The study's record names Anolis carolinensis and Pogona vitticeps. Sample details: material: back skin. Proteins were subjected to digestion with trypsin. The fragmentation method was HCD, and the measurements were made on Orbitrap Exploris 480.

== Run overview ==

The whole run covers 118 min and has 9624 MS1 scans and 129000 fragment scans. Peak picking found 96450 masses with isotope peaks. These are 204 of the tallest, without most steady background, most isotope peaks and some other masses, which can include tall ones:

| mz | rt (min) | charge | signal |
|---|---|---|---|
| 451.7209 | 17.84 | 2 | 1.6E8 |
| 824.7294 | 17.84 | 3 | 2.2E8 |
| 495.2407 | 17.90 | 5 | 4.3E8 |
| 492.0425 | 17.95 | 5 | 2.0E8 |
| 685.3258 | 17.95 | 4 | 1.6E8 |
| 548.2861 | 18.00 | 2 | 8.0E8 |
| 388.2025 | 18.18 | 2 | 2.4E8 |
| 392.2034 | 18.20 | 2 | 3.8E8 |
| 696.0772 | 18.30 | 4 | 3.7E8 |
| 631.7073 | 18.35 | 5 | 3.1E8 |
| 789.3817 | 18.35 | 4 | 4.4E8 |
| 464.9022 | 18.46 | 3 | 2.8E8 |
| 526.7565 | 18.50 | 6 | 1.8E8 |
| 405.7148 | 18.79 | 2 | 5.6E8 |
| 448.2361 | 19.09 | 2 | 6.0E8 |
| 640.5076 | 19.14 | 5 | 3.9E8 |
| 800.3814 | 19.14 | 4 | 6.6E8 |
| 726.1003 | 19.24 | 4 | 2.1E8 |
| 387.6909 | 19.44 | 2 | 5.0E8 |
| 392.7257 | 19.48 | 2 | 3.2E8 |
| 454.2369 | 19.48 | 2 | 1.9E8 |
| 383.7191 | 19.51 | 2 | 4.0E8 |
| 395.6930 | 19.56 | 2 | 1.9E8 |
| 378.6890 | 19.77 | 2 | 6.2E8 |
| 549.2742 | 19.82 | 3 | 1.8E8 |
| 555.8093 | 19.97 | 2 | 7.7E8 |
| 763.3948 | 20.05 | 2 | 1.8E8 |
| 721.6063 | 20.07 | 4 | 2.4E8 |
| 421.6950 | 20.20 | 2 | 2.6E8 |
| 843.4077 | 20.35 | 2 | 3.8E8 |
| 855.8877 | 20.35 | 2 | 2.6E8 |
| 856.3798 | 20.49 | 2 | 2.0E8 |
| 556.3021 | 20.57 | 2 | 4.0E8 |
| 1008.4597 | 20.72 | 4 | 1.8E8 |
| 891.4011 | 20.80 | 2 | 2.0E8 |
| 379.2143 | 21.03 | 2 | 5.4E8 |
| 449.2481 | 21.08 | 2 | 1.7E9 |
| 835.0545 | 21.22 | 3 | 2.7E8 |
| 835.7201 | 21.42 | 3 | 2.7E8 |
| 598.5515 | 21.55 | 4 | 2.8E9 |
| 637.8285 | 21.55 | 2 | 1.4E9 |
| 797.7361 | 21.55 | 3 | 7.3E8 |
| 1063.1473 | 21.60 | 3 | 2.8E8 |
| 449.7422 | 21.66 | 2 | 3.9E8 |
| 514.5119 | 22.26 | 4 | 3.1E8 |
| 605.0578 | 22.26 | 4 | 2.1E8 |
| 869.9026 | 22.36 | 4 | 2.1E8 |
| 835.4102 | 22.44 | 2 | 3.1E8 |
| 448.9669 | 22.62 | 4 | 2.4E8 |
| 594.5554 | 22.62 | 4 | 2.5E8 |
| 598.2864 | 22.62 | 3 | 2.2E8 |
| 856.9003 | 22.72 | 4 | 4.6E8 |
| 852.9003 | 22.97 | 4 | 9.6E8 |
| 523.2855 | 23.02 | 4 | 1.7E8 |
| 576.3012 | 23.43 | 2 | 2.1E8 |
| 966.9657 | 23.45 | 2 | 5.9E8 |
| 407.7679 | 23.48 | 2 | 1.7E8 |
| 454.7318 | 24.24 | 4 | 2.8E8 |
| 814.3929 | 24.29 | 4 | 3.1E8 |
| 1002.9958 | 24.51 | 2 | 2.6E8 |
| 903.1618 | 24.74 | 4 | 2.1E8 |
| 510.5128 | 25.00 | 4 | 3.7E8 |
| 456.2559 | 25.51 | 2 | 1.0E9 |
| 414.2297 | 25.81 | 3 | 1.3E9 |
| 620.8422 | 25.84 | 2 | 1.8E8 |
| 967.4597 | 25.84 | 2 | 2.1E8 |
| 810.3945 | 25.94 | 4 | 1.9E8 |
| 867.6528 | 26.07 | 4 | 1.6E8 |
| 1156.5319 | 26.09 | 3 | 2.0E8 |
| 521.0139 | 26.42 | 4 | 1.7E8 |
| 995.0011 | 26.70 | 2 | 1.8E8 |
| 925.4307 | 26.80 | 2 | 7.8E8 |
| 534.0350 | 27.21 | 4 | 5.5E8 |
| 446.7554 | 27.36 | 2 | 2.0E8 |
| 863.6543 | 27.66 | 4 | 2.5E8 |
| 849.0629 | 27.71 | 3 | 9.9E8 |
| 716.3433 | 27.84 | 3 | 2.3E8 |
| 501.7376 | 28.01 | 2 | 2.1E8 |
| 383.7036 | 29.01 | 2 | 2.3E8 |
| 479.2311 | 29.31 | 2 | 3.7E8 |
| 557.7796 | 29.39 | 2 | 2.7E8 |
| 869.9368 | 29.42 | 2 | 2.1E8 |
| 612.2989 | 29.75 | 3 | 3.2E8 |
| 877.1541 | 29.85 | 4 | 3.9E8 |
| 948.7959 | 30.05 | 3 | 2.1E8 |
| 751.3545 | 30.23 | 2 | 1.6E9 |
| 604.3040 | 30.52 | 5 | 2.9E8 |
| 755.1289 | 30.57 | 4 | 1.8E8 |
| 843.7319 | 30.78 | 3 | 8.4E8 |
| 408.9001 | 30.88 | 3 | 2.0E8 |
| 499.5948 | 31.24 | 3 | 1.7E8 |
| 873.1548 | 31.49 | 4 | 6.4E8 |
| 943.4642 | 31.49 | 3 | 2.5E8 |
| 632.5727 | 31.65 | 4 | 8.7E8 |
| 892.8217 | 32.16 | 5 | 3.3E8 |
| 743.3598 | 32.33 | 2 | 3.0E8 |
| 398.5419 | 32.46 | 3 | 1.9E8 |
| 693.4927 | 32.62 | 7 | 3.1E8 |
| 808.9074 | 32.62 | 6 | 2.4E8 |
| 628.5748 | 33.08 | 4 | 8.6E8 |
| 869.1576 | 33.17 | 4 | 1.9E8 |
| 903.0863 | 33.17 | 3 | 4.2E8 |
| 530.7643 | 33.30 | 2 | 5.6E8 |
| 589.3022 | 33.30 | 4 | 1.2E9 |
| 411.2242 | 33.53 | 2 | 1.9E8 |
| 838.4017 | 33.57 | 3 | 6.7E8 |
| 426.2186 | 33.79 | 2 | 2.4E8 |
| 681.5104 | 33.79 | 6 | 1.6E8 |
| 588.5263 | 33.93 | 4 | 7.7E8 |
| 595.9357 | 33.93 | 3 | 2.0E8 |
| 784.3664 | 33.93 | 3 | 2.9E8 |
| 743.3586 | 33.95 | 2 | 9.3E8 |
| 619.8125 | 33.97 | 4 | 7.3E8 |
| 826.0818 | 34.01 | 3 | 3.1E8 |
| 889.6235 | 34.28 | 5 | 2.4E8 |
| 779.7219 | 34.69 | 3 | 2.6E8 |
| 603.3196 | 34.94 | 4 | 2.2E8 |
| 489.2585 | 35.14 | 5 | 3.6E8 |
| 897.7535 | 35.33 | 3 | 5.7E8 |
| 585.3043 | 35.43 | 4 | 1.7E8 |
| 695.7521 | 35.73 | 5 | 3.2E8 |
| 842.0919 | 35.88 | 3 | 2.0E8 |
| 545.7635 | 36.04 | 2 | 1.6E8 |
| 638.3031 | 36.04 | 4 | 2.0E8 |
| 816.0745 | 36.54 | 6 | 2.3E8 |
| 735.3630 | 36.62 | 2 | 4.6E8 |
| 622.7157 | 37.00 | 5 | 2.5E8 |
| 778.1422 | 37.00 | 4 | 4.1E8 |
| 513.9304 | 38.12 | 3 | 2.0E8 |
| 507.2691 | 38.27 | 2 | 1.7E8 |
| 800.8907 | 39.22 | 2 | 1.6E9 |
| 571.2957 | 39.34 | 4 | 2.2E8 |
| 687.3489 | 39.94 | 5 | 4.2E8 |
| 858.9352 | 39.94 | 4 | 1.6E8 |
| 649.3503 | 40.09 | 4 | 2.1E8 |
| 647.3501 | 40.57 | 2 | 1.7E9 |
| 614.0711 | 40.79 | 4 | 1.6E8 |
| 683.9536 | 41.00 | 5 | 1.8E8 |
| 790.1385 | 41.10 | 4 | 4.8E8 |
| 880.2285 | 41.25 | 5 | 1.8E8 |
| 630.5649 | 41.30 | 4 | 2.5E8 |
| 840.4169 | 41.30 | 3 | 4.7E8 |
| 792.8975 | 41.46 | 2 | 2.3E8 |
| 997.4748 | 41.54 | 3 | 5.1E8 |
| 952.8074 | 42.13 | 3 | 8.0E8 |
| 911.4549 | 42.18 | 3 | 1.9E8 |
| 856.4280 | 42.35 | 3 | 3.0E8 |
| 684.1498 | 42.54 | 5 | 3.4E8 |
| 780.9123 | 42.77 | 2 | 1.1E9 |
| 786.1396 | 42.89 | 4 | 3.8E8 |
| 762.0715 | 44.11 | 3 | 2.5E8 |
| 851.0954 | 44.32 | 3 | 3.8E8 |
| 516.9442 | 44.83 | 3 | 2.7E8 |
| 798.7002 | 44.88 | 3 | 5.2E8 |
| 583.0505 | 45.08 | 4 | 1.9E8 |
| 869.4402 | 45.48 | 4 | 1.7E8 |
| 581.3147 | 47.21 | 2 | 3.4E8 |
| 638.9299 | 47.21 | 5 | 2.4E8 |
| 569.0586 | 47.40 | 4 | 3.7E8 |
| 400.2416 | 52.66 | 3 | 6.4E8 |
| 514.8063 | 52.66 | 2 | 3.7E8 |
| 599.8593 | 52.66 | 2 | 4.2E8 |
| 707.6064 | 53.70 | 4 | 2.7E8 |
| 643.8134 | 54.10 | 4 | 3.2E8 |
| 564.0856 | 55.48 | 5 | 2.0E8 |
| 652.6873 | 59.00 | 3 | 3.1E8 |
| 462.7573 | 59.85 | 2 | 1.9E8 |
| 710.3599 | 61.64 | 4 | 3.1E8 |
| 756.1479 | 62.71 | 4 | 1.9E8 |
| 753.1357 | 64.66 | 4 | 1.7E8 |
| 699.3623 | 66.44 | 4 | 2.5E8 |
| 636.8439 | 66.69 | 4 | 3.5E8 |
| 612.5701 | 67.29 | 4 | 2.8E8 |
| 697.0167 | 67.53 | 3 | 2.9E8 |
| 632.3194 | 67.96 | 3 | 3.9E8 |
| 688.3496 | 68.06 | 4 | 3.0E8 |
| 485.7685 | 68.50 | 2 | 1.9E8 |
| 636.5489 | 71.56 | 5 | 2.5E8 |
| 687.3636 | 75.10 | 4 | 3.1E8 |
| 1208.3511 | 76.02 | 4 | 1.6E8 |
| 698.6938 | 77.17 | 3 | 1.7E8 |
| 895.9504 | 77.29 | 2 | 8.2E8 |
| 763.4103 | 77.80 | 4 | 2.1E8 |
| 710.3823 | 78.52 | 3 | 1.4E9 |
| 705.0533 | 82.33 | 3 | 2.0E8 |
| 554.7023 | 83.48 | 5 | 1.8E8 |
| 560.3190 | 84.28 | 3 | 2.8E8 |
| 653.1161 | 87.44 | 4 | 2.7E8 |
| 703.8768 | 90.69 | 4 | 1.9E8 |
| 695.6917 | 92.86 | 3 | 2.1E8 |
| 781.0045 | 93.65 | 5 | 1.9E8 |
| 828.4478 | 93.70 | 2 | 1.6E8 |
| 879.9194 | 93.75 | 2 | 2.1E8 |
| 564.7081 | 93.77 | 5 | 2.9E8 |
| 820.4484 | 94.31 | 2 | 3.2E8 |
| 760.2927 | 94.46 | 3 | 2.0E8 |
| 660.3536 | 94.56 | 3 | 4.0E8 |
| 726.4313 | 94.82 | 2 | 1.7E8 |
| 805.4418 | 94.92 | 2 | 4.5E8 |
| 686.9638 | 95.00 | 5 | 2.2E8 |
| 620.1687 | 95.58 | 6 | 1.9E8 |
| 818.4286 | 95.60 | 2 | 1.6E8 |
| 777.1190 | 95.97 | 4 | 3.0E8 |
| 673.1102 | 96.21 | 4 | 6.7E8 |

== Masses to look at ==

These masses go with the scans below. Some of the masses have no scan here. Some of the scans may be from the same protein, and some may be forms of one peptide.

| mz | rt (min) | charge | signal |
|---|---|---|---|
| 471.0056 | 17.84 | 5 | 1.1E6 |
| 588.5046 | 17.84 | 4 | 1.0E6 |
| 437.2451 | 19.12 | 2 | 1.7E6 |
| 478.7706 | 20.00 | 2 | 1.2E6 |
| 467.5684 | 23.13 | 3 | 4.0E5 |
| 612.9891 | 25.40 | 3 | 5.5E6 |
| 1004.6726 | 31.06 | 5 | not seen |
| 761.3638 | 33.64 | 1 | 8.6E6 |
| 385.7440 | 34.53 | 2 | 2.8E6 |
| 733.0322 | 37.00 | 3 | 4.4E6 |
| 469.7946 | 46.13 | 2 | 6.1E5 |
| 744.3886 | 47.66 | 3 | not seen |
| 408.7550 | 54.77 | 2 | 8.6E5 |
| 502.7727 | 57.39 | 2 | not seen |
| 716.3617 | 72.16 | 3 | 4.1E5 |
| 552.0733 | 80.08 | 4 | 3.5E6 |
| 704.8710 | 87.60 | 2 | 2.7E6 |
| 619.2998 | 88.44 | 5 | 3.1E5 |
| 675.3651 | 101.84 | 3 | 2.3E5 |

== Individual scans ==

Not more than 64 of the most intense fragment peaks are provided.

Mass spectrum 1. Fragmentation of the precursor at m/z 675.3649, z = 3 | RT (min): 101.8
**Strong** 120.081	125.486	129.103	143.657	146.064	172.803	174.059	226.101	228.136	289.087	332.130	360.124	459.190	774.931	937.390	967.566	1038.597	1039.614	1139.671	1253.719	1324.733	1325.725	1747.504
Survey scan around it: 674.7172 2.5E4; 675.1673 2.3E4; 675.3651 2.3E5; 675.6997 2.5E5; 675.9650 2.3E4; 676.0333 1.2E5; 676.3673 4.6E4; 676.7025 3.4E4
Explained peaks: [(967.566, "y(8)+"), (1038.597, "y(9)+ +A"), (1324.733, "y(12)+ +ANT"), (174.059, "b(1)+ +(+42.01)-M"), (289.087, "b(2)+ +D"), (360.124, "b(3)+ +A"), (459.190, "b(4)+ +V"), (129.103, "y(1)-H2O+"), (774.931, "y(14)-NH3++"), (146.064, "a(1)+"), (332.130, "a(3)+"), (228.136, "internal VQ"), (120.081, "imm(F)")]
ID: (+42.01)-MDAVQIANTAFAVDIFKK
How sure: 45%
Other possibilities: (+42.01)-MDAVQIANTAFAVDLFKK (45%)

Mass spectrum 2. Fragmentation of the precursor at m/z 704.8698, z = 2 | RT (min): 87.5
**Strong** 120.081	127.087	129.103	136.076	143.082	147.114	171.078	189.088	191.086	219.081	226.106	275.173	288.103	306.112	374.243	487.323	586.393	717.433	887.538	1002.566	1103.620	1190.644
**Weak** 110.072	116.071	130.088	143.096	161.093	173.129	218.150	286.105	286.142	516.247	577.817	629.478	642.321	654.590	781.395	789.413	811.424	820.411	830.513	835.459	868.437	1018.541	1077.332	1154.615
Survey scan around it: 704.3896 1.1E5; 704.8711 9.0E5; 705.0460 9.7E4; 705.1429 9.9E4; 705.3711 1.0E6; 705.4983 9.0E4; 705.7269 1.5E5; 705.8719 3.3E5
Explained peaks: [(147.114, "y(1)+ +K"), (218.150, "y(2)+ +A"), (275.173, "y(3)+ +G"), (374.243, "y(4)+ +V"), (487.323, "y(5)+ +L"), (586.393, "y(6)+ +V"), (717.433, "y(7)+ +M"), (830.513, "y(8)+ +L"), (887.538, "y(9)+ +G"), (1002.566, "y(10)+ +D"), (1103.620, "y(11)+ +T"), (1190.644, "y(12)+ +S"), (219.081, "b(2)+ +SM"), (306.112, "b(3)+ +S"), (129.103, "y(1)-H2O+"), (130.088, "y(1)-NH3+"), (288.103, "b(3)-H2O+"), (191.086, "a(2)+"), (161.093, "internal ST-CO"), (171.078, "internal ST-H2O"), (189.088, "internal ST"), (286.142, "internal DGL")]
ID: SMSTDGLMVLVGAK
How sure: 99%
Other possibilities: nothing close

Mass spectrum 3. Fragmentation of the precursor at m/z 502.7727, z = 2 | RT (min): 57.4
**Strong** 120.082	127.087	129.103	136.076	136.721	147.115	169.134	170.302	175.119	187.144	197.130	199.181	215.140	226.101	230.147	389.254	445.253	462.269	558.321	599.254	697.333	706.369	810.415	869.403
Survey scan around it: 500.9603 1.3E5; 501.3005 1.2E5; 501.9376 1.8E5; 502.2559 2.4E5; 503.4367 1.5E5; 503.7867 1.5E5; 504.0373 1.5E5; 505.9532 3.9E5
Explained peaks: no assignments
ID: none found

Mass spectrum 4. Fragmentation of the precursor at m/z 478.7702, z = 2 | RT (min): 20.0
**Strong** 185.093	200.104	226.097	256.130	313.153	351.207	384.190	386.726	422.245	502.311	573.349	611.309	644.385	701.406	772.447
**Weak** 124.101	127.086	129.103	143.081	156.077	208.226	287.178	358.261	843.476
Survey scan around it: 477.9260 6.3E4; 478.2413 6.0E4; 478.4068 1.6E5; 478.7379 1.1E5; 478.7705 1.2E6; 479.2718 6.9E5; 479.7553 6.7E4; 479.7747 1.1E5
Explained peaks: [(502.311, "y(5)+"), (573.349, "y(6)+ +A"), (287.178, "y(6)++"), (644.385, "y(7)+ +A"), (701.406, "y(8)+ +G"), (351.207, "y(8)++"), (772.447, "y(9)+ +A"), (386.726, "y(9)++"), (843.476, "y(10)+ +A"), (422.245, "y(10)++"), (185.093, "b(2)+ +(+42.01)-AA"), (256.130, "b(3)+ +A"), (313.153, "b(4)+ +G"), (384.190, "b(5)+ +A"), (129.103, "y(1)-H2O+"), (143.081, "internal AA"), (200.104, "internal AAG")]
ID: (+42.01)-AAAGAAGAARK
How sure: 99%
Other possibilities: nothing close

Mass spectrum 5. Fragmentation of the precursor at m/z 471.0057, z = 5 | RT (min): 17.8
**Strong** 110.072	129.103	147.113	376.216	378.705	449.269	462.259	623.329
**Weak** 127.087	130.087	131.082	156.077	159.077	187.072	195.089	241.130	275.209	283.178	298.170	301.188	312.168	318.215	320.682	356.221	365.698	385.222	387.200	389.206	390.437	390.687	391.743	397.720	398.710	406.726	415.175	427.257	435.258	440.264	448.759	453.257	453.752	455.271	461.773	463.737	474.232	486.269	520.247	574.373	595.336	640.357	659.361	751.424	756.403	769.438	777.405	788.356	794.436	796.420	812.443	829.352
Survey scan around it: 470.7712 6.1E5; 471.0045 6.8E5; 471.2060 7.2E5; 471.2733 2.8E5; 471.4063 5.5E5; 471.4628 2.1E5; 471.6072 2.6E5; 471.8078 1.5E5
Explained peaks: no assignments
ID: unassigned

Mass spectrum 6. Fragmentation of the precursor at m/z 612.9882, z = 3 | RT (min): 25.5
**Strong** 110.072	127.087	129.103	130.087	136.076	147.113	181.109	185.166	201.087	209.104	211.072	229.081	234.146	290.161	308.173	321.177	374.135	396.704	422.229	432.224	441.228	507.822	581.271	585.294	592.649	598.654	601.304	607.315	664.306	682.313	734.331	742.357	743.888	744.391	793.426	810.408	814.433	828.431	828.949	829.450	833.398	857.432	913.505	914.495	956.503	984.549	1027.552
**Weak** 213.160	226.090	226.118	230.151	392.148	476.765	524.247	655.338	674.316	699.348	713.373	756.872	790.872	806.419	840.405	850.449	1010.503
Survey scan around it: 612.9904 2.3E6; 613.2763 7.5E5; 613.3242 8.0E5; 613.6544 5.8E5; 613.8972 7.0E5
Explained peaks: [(147.113, "y(1)+ +K"), (234.146, "y(2)+ +S"), (321.177, "y(3)+ +S"), (422.229, "y(4)+ +T"), (585.294, "y(5)+ +Y"), (857.432, "y(7)+ +TK(+43.01)"), (956.503, "y(8)+ +V"), (1027.552, "y(9)+ +A"), (850.449, "y(16)++"), (209.104, "b(2)+ +HA"), (308.173, "b(3)+ +V"), (524.247, "b(5)+ +SE"), (581.271, "b(6)+ +G"), (682.313, "b(7)+ +T"), (810.408, "b(8)+ +K"), (441.228, "b(9)++ +A"), (129.103, "y(1)-H2O+"), (130.087, "y(1)-NH3+"), (840.405, "y(7)-NH3+"), (1010.503, "y(9)-NH3+"), (713.373, "y(13)-NH3++"), (756.872, "y(14)-NH3++"), (806.419, "y(15)-NH3++"), (290.161, "b(3)-H2O+"), (664.306, "b(7)-H2O+"), (396.704, "b(8)-H2O++"), (432.224, "b(9)-H2O++"), (181.109, "a(2)+"), (607.315, "precursor-NH3+++"), (230.151, "internal TK"), (110.072, "imm(H)"), (136.076, "imm(Y)")]
ID: HAVSEGTKAVTK(+43.01)YTSSK
How sure: 70%
Other possibilities: another sequence or form (30%)

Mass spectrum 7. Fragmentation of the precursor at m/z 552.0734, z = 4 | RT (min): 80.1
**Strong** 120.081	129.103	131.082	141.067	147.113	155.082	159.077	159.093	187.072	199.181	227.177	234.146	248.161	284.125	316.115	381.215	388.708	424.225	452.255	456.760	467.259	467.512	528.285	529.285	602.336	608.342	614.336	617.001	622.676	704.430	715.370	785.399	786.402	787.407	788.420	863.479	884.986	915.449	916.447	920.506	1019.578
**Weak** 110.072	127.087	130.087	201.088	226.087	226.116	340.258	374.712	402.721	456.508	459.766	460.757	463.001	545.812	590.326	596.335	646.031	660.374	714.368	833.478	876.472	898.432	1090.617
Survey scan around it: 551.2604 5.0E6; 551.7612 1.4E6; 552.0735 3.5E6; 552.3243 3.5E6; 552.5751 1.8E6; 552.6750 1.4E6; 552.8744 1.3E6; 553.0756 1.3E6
Explained peaks: [(147.113, "y(1)+ +K"), (248.161, "y(2)+ +T"), (704.430, "y(7)+"), (833.478, "y(8)+ +E"), (920.506, "y(9)+ +S"), (460.757, "y(9)++"), (1019.578, "y(10)+ +V"), (1090.617, "y(11)+ +A"), (545.812, "y(11)++"), (614.336, "y(12)++ +H"), (884.986, "y(17)++"), (590.326, "y(17)+++"), (622.676, "y(18)+++ +P"), (467.259, "y(18)++++"), (660.374, "y(19)+++ +L"), (227.177, "b(2)+ +LL"), (340.258, "b(3)+ +L"), (129.103, "y(1)-H2O+"), (130.087, "y(1)-NH3+"), (876.472, "y(17)-NH3++"), (199.181, "a(2)+"), (284.125, "internal PGE"), (110.072, "imm(H)"), (467.512, "y(18)++++ isotope")]
ID: LLLPGELAK(+43.01)HAVSEGTKAVTK
How sure: 80%
Other possibilities: another sequence or form (20%)

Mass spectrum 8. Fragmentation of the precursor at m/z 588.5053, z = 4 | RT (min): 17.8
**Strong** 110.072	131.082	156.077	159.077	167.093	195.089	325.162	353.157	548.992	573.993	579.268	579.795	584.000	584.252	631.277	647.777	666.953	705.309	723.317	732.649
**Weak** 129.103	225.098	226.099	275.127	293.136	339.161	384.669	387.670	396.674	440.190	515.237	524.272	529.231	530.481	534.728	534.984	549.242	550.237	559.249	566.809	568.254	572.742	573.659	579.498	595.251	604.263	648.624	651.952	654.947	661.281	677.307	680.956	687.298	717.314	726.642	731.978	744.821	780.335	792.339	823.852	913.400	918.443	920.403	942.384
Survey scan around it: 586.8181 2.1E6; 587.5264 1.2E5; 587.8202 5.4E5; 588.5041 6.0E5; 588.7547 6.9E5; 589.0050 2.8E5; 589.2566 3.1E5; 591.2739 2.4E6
Explained peaks: [(156.077, "y(1)+ +H"), (293.136, "y(2)+ +H"), (631.277, "y(6)+"), (384.669, "y(7)++ +H"), (942.384, "y(9)+ +SS"), (604.263, "y(12)++ +AGH"), (647.777, "y(13)++ +S"), (744.821, "y(15)++ +GH"), (780.335, "y(16)++ +A"), (823.852, "y(17)++ +S"), (595.251, "y(18)+++ +H"), (666.953, "y(21)+++ +SAG"), (548.992, "y(23)++++ +GH"), (159.077, "b(2)+ +SA"), (353.157, "b(4)+ +GH"), (440.190, "b(5)+ +S"), (568.254, "b(7)+ +AG"), (705.309, "b(8)+ +H"), (792.339, "b(9)+ +S"), (396.674, "b(9)++"), (920.403, "b(11)+ +AG"), (529.231, "b(12)++ +H"), (572.742, "b(13)++ +S"), (732.649, "b(24)+++"), (275.127, "y(2)-H2O+"), (550.237, "b(7)-H2O+"), (687.298, "b(8)-H2O+"), (387.670, "b(9)-H2O++"), (131.082, "a(2)+"), (325.162, "a(4)+"), (584.000, "precursor-H2O++++"), (584.252, "precursor-NH3++++"), (167.093, "internal GH-CO"), (195.089, "internal GH"), (225.098, "internal HS"), (110.072, "imm(H)"), (549.242, "y(23)++++ isotope")]
ID: SAGHSAGHSAGHSAGHSSHGGHSHH
How sure: 99%
Other possibilities: nothing close

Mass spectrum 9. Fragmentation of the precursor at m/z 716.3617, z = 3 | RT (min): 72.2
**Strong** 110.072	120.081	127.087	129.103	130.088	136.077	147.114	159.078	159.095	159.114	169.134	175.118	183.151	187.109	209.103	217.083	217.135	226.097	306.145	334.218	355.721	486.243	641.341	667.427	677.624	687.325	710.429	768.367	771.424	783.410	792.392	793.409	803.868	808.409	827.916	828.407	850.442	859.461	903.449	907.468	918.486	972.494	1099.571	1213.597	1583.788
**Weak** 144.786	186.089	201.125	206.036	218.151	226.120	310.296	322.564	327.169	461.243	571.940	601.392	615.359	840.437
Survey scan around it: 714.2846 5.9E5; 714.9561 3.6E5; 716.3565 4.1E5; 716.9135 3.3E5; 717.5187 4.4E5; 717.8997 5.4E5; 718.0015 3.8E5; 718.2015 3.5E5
Explained peaks: [(147.114, "y(1)+ +K"), (615.359, "y(5)+"), (903.449, "y(7)+ +QC(+57.02)"), (1099.571, "y(9)+ +PV"), (1213.597, "y(10)+ +N"), (687.325, "y(11)++ +C(+57.02)"), (1583.788, "y(13)+ +PI"), (792.392, "y(13)++"), (827.916, "y(14)++ +A"), (187.109, "b(2)+ +SV"), (129.103, "y(1)-H2O+"), (130.088, "y(1)-NH3+"), (327.169, "b(4)-H2O+"), (159.114, "a(2)+"), (306.145, "internal SAF"), (120.081, "imm(F)")]
ID: SVSAFAPIC(+57.02)NPVQC(+57.02)PWGKK selected as M+1
How sure: 99%
Other possibilities: nothing close

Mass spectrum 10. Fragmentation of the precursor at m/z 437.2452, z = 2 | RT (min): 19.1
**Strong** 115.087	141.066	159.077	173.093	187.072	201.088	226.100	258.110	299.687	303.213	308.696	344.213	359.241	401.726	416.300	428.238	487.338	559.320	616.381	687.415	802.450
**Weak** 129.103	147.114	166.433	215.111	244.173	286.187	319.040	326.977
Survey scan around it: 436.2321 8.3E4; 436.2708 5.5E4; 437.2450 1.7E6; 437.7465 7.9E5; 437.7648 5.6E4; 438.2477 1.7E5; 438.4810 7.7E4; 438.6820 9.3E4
Explained peaks: [(147.114, "y(1)+ +K"), (303.213, "y(2)+ +R"), (416.300, "y(3)+ +L"), (487.338, "y(4)+ +A"), (244.173, "y(4)++"), (616.381, "y(5)+ +E"), (308.696, "y(5)++"), (687.415, "y(6)+ +A"), (344.213, "y(6)++"), (802.450, "y(7)+ +D"), (401.726, "y(7)++"), (187.072, "b(2)+ +AD"), (258.110, "b(3)+ +A"), (129.103, "y(1)-H2O+"), (286.187, "y(2)-NH3+"), (299.687, "y(5)-H2O++"), (159.077, "a(2)+"), (428.238, "precursor-H2O++"), (173.093, "internal AE-CO"), (201.088, "internal AE")]
ID: ADAEALRK
How sure: 99%
Other possibilities: nothing close

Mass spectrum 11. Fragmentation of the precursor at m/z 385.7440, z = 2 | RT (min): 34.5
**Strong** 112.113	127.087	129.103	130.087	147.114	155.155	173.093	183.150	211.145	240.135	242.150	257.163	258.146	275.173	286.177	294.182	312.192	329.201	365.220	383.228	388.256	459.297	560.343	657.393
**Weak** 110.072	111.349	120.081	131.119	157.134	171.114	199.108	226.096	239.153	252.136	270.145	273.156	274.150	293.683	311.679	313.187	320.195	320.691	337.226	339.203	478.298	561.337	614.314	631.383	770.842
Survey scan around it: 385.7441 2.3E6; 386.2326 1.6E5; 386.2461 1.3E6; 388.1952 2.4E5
Explained peaks: [(147.114, "y(1)+ +K"), (275.173, "y(2)+ +Q"), (388.256, "y(3)+ +L"), (560.343, "y(5)+ +AT"), (657.393, "y(6)+ +P"), (329.201, "y(6)++"), (211.145, "b(2)+ +LP"), (383.228, "b(4)+ +AT"), (129.103, "y(1)-H2O+"), (130.087, "y(1)-NH3+"), (257.163, "y(2)-H2O+"), (258.146, "y(2)-NH3+"), (320.195, "y(6)-H2O++"), (320.691, "y(6)-NH3++"), (365.220, "b(4)-H2O+"), (478.298, "b(5)-H2O+"), (183.150, "a(2)+"), (173.093, "internal AT"), (242.150, "internal LQ"), (252.136, "internal PAT-H2O"), (270.145, "internal PAT"), (286.177, "internal ATL")]
ID: LPATLQK
How sure: 70%
Other possibilities: another sequence or form (30%)

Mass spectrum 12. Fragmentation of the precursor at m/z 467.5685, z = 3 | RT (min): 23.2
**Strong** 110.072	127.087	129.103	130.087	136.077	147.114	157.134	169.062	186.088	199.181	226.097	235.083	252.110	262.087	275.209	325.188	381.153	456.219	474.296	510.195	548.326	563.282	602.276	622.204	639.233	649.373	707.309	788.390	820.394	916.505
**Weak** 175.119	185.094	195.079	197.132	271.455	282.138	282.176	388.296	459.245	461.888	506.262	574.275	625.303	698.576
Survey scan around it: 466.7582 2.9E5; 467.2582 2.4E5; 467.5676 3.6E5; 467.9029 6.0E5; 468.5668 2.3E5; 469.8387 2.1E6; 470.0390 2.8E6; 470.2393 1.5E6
Explained peaks: [(147.114, "y(1)+ +K"), (275.209, "y(2)+ +K"), (388.296, "y(3)+ +L"), (548.326, "y(4)+ +C(+57.02)"), (649.373, "y(5)+ +T"), (325.188, "y(5)++"), (252.110, "b(2)+ +NH"), (381.153, "b(3)+ +E"), (510.195, "b(4)+ +E"), (639.233, "b(5)+ +E"), (129.103, "y(1)-H2O+"), (130.087, "y(1)-NH3+"), (235.083, "b(2)-NH3+"), (461.888, "precursor-NH3+++"), (262.087, "internal TC(+57.02)"), (110.072, "imm(H)")]
ID: NHEEEITC(+57.02)LKK
How sure: 99%
Other possibilities: nothing close

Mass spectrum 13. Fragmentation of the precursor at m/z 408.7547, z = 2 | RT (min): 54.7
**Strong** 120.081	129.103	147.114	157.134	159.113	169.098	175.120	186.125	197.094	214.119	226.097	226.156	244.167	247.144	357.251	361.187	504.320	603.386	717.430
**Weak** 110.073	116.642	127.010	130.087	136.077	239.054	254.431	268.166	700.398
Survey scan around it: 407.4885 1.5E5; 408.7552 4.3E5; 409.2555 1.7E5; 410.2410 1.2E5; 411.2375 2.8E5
Explained peaks: [(147.114, "y(1)+ +K"), (244.167, "y(2)+ +P"), (357.251, "y(3)+ +L"), (504.320, "y(4)+ +F"), (603.386, "y(5)+ +V"), (717.430, "y(6)+ +N"), (214.119, "b(2)+ +VN"), (129.103, "y(1)-H2O+"), (130.087, "y(1)-NH3+"), (226.156, "y(2)-H2O+"), (700.398, "y(6)-NH3+"), (197.094, "b(2)-NH3+"), (186.125, "a(2)+"), (247.144, "internal VF"), (361.187, "internal NVF"), (120.081, "imm(F)")]
ID: VNVFLPK
How sure: 99%
Other possibilities: nothing close

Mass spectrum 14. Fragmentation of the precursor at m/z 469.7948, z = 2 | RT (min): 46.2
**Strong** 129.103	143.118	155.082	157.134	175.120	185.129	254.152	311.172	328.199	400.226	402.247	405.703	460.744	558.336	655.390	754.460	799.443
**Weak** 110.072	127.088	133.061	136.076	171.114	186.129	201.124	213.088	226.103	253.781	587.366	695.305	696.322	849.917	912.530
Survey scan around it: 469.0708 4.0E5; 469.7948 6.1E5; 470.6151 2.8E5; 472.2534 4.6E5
Explained peaks: [(175.120, "y(1)+ +R"), (402.247, "y(4)+ +VGA"), (558.336, "y(6)+ +GV"), (655.390, "y(7)+ +P"), (328.199, "y(7)++"), (754.460, "y(8)+ +V"), (185.129, "b(2)+ +AI"), (157.134, "a(2)+"), (127.088, "internal PG-CO"), (155.082, "internal PG"), (254.152, "internal VPG")]
ID: AIVPGVVGAR
How sure: 99%
Other possibilities: nothing close

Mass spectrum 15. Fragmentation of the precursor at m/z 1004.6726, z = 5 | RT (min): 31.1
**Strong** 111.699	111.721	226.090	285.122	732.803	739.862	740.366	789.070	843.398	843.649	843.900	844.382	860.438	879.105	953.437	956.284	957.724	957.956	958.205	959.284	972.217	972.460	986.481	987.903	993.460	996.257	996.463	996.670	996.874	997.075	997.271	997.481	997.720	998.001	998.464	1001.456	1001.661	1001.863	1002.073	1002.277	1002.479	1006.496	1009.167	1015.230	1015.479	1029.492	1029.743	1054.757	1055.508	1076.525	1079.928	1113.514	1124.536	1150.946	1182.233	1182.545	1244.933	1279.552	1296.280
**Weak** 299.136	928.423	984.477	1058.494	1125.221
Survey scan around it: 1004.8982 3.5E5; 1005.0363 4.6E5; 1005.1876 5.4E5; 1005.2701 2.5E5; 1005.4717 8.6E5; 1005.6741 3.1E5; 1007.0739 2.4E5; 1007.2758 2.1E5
Explained peaks: no assignments
ID: not identified

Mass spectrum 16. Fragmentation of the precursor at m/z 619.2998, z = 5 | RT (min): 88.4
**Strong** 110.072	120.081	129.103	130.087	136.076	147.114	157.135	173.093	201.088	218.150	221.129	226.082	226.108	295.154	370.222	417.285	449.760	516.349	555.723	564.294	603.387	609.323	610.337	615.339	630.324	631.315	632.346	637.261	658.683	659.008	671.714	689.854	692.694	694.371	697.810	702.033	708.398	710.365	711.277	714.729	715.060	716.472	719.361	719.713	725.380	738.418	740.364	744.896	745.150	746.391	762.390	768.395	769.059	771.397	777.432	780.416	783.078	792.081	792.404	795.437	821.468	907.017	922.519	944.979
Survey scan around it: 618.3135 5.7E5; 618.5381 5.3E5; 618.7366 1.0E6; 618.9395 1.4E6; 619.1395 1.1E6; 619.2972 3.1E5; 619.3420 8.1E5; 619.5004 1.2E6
Explained peaks: [(147.114, "y(1)+ +K"), (218.150, "y(2)+ +A"), (449.760, "y(7)++"), (564.294, "y(9)++ +ND"), (694.371, "y(11)++ +FI"), (744.896, "y(12)++ +T"), (780.416, "y(13)++ +A"), (555.723, "b(9)++"), (129.103, "y(1)-H2O+"), (130.087, "y(1)-NH3+"), (110.072, "imm(H)"), (120.081, "imm(F)"), (136.076, "imm(Y)")]
ID: MQQGYDHSYYFIATFINDHIRHHAK
How sure: 90%
Other possibilities: nothing close

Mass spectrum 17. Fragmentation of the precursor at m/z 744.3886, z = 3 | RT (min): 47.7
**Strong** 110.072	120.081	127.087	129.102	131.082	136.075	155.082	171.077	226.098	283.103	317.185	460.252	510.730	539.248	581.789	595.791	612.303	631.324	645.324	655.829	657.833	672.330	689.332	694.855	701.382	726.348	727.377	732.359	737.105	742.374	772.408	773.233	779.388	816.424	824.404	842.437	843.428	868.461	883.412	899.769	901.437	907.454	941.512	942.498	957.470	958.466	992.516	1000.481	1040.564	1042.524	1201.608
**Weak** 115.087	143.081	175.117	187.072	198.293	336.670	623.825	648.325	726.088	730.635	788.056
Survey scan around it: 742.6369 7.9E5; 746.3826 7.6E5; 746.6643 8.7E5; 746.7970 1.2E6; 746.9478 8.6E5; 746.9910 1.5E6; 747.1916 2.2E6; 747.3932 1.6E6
Explained peaks: [(175.117, "y(1)+ +R"), (460.252, "y(4)+ +TSP"), (672.330, "y(6)+ +PD"), (336.670, "y(6)++"), (842.437, "y(8)+ +VA"), (941.512, "y(9)+ +V"), (1040.564, "y(10)+ +V"), (883.412, "b(9)+"), (510.730, "b(10)++ +H"), (539.248, "b(11)++ +G"), (595.791, "b(12)++ +L"), (645.324, "b(13)++ +V"), (694.855, "b(14)++ +V"), (726.348, "y(7)-NH3+"), (1042.524, "y(20)-H2O++"), (115.087, "internal AA-CO"), (143.081, "internal AA"), (110.072, "imm(H)"), (120.081, "imm(F)")]
ID: AGFHQAAAEHGLVVVAPDTSPR selected as M+1
How sure: 90%
Other possibilities: nothing close

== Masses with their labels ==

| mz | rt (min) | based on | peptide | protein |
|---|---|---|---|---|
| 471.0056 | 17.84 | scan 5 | unlabelled | - |
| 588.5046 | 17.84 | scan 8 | SAGHSAGHSAGHSAGHSSHGGHSHH | Keratin, type I cytoskeletal 19-like (A0A6J0SXW5) (or a close relative) |
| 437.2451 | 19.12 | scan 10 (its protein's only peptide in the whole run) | ADAEALRK | ANXA5 (rests on one peptide) |
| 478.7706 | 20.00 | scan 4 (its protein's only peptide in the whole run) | (+42.01)-AAAGAAGAARK | NDUFA13 (rests on one peptide) |
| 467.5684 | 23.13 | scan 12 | NHEEEITC(+57.02)LKK | Keratin, type I cytoskeletal 19-like (A0A6J0SXW5) (or a close relative) |
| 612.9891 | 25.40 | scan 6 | HAVSEGTKAVTK(+43.01)YTSSK (uncertain) | Histone H2B (A0A6J0SFD4), if the peptide is right |
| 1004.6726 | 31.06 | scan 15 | unlabelled | - |
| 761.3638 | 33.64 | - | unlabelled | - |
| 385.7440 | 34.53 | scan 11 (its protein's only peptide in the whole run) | LPATLQK (uncertain) | Nephrocan-like (A0A6J0UF56), if the peptide is right (rests on one peptide) |
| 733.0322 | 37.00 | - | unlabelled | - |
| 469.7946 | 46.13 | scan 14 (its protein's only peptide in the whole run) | AIVPGVVGAR | SUOX (rests on one peptide) |
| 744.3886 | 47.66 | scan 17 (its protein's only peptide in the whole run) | AGFHQAAAEHGLVVVAPDTSPR selected as M+1 | ESD (rests on one peptide) |
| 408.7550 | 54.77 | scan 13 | VNVFLPK | SERPINB5 |
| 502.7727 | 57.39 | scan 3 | unlabelled | - |
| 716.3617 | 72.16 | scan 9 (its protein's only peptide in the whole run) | SVSAFAPIC(+57.02)NPVQC(+57.02)PWGKK selected as M+1 | ESD (rests on one peptide) |
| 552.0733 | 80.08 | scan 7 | LLLPGELAK(+43.01)HAVSEGTKAVTK (uncertain) | Histone H2B (A0A6J0SFD4), if the peptide is right |
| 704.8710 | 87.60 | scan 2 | SMSTDGLMVLVGAK | Citrate synthase (A0A6J0SWI3) |
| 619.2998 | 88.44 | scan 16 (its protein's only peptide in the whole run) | MQQGYDHSYYFIATFINDHIRHHAK | ESD (rests on one peptide) |
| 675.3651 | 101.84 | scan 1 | (+42.01)-MDAVQIANTAFAVDIFKK (I or L uncertain) | SERPINB5 |

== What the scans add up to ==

- Scans 1 and 13: 2 peptides of Serpin B5 (SERPINB5, A0A6J0T122). These scans cover residues 1-18 and 269-275 of its 375 residues.
- Scans 8 and 12: 2 peptides of Keratin, type I cytoskeletal 19-like (LOC110074873, A0A6J0SXW5). These scans cover residues 340-350 and 553-577 of its 577 residues.
- Scans 9, 16 and 17: 3 peptides of S-formylglutathione hydrolase (ESD, A0A6J0TC16). These scans cover residues 65-86, 168-186 and 254-278 of its 282 residues.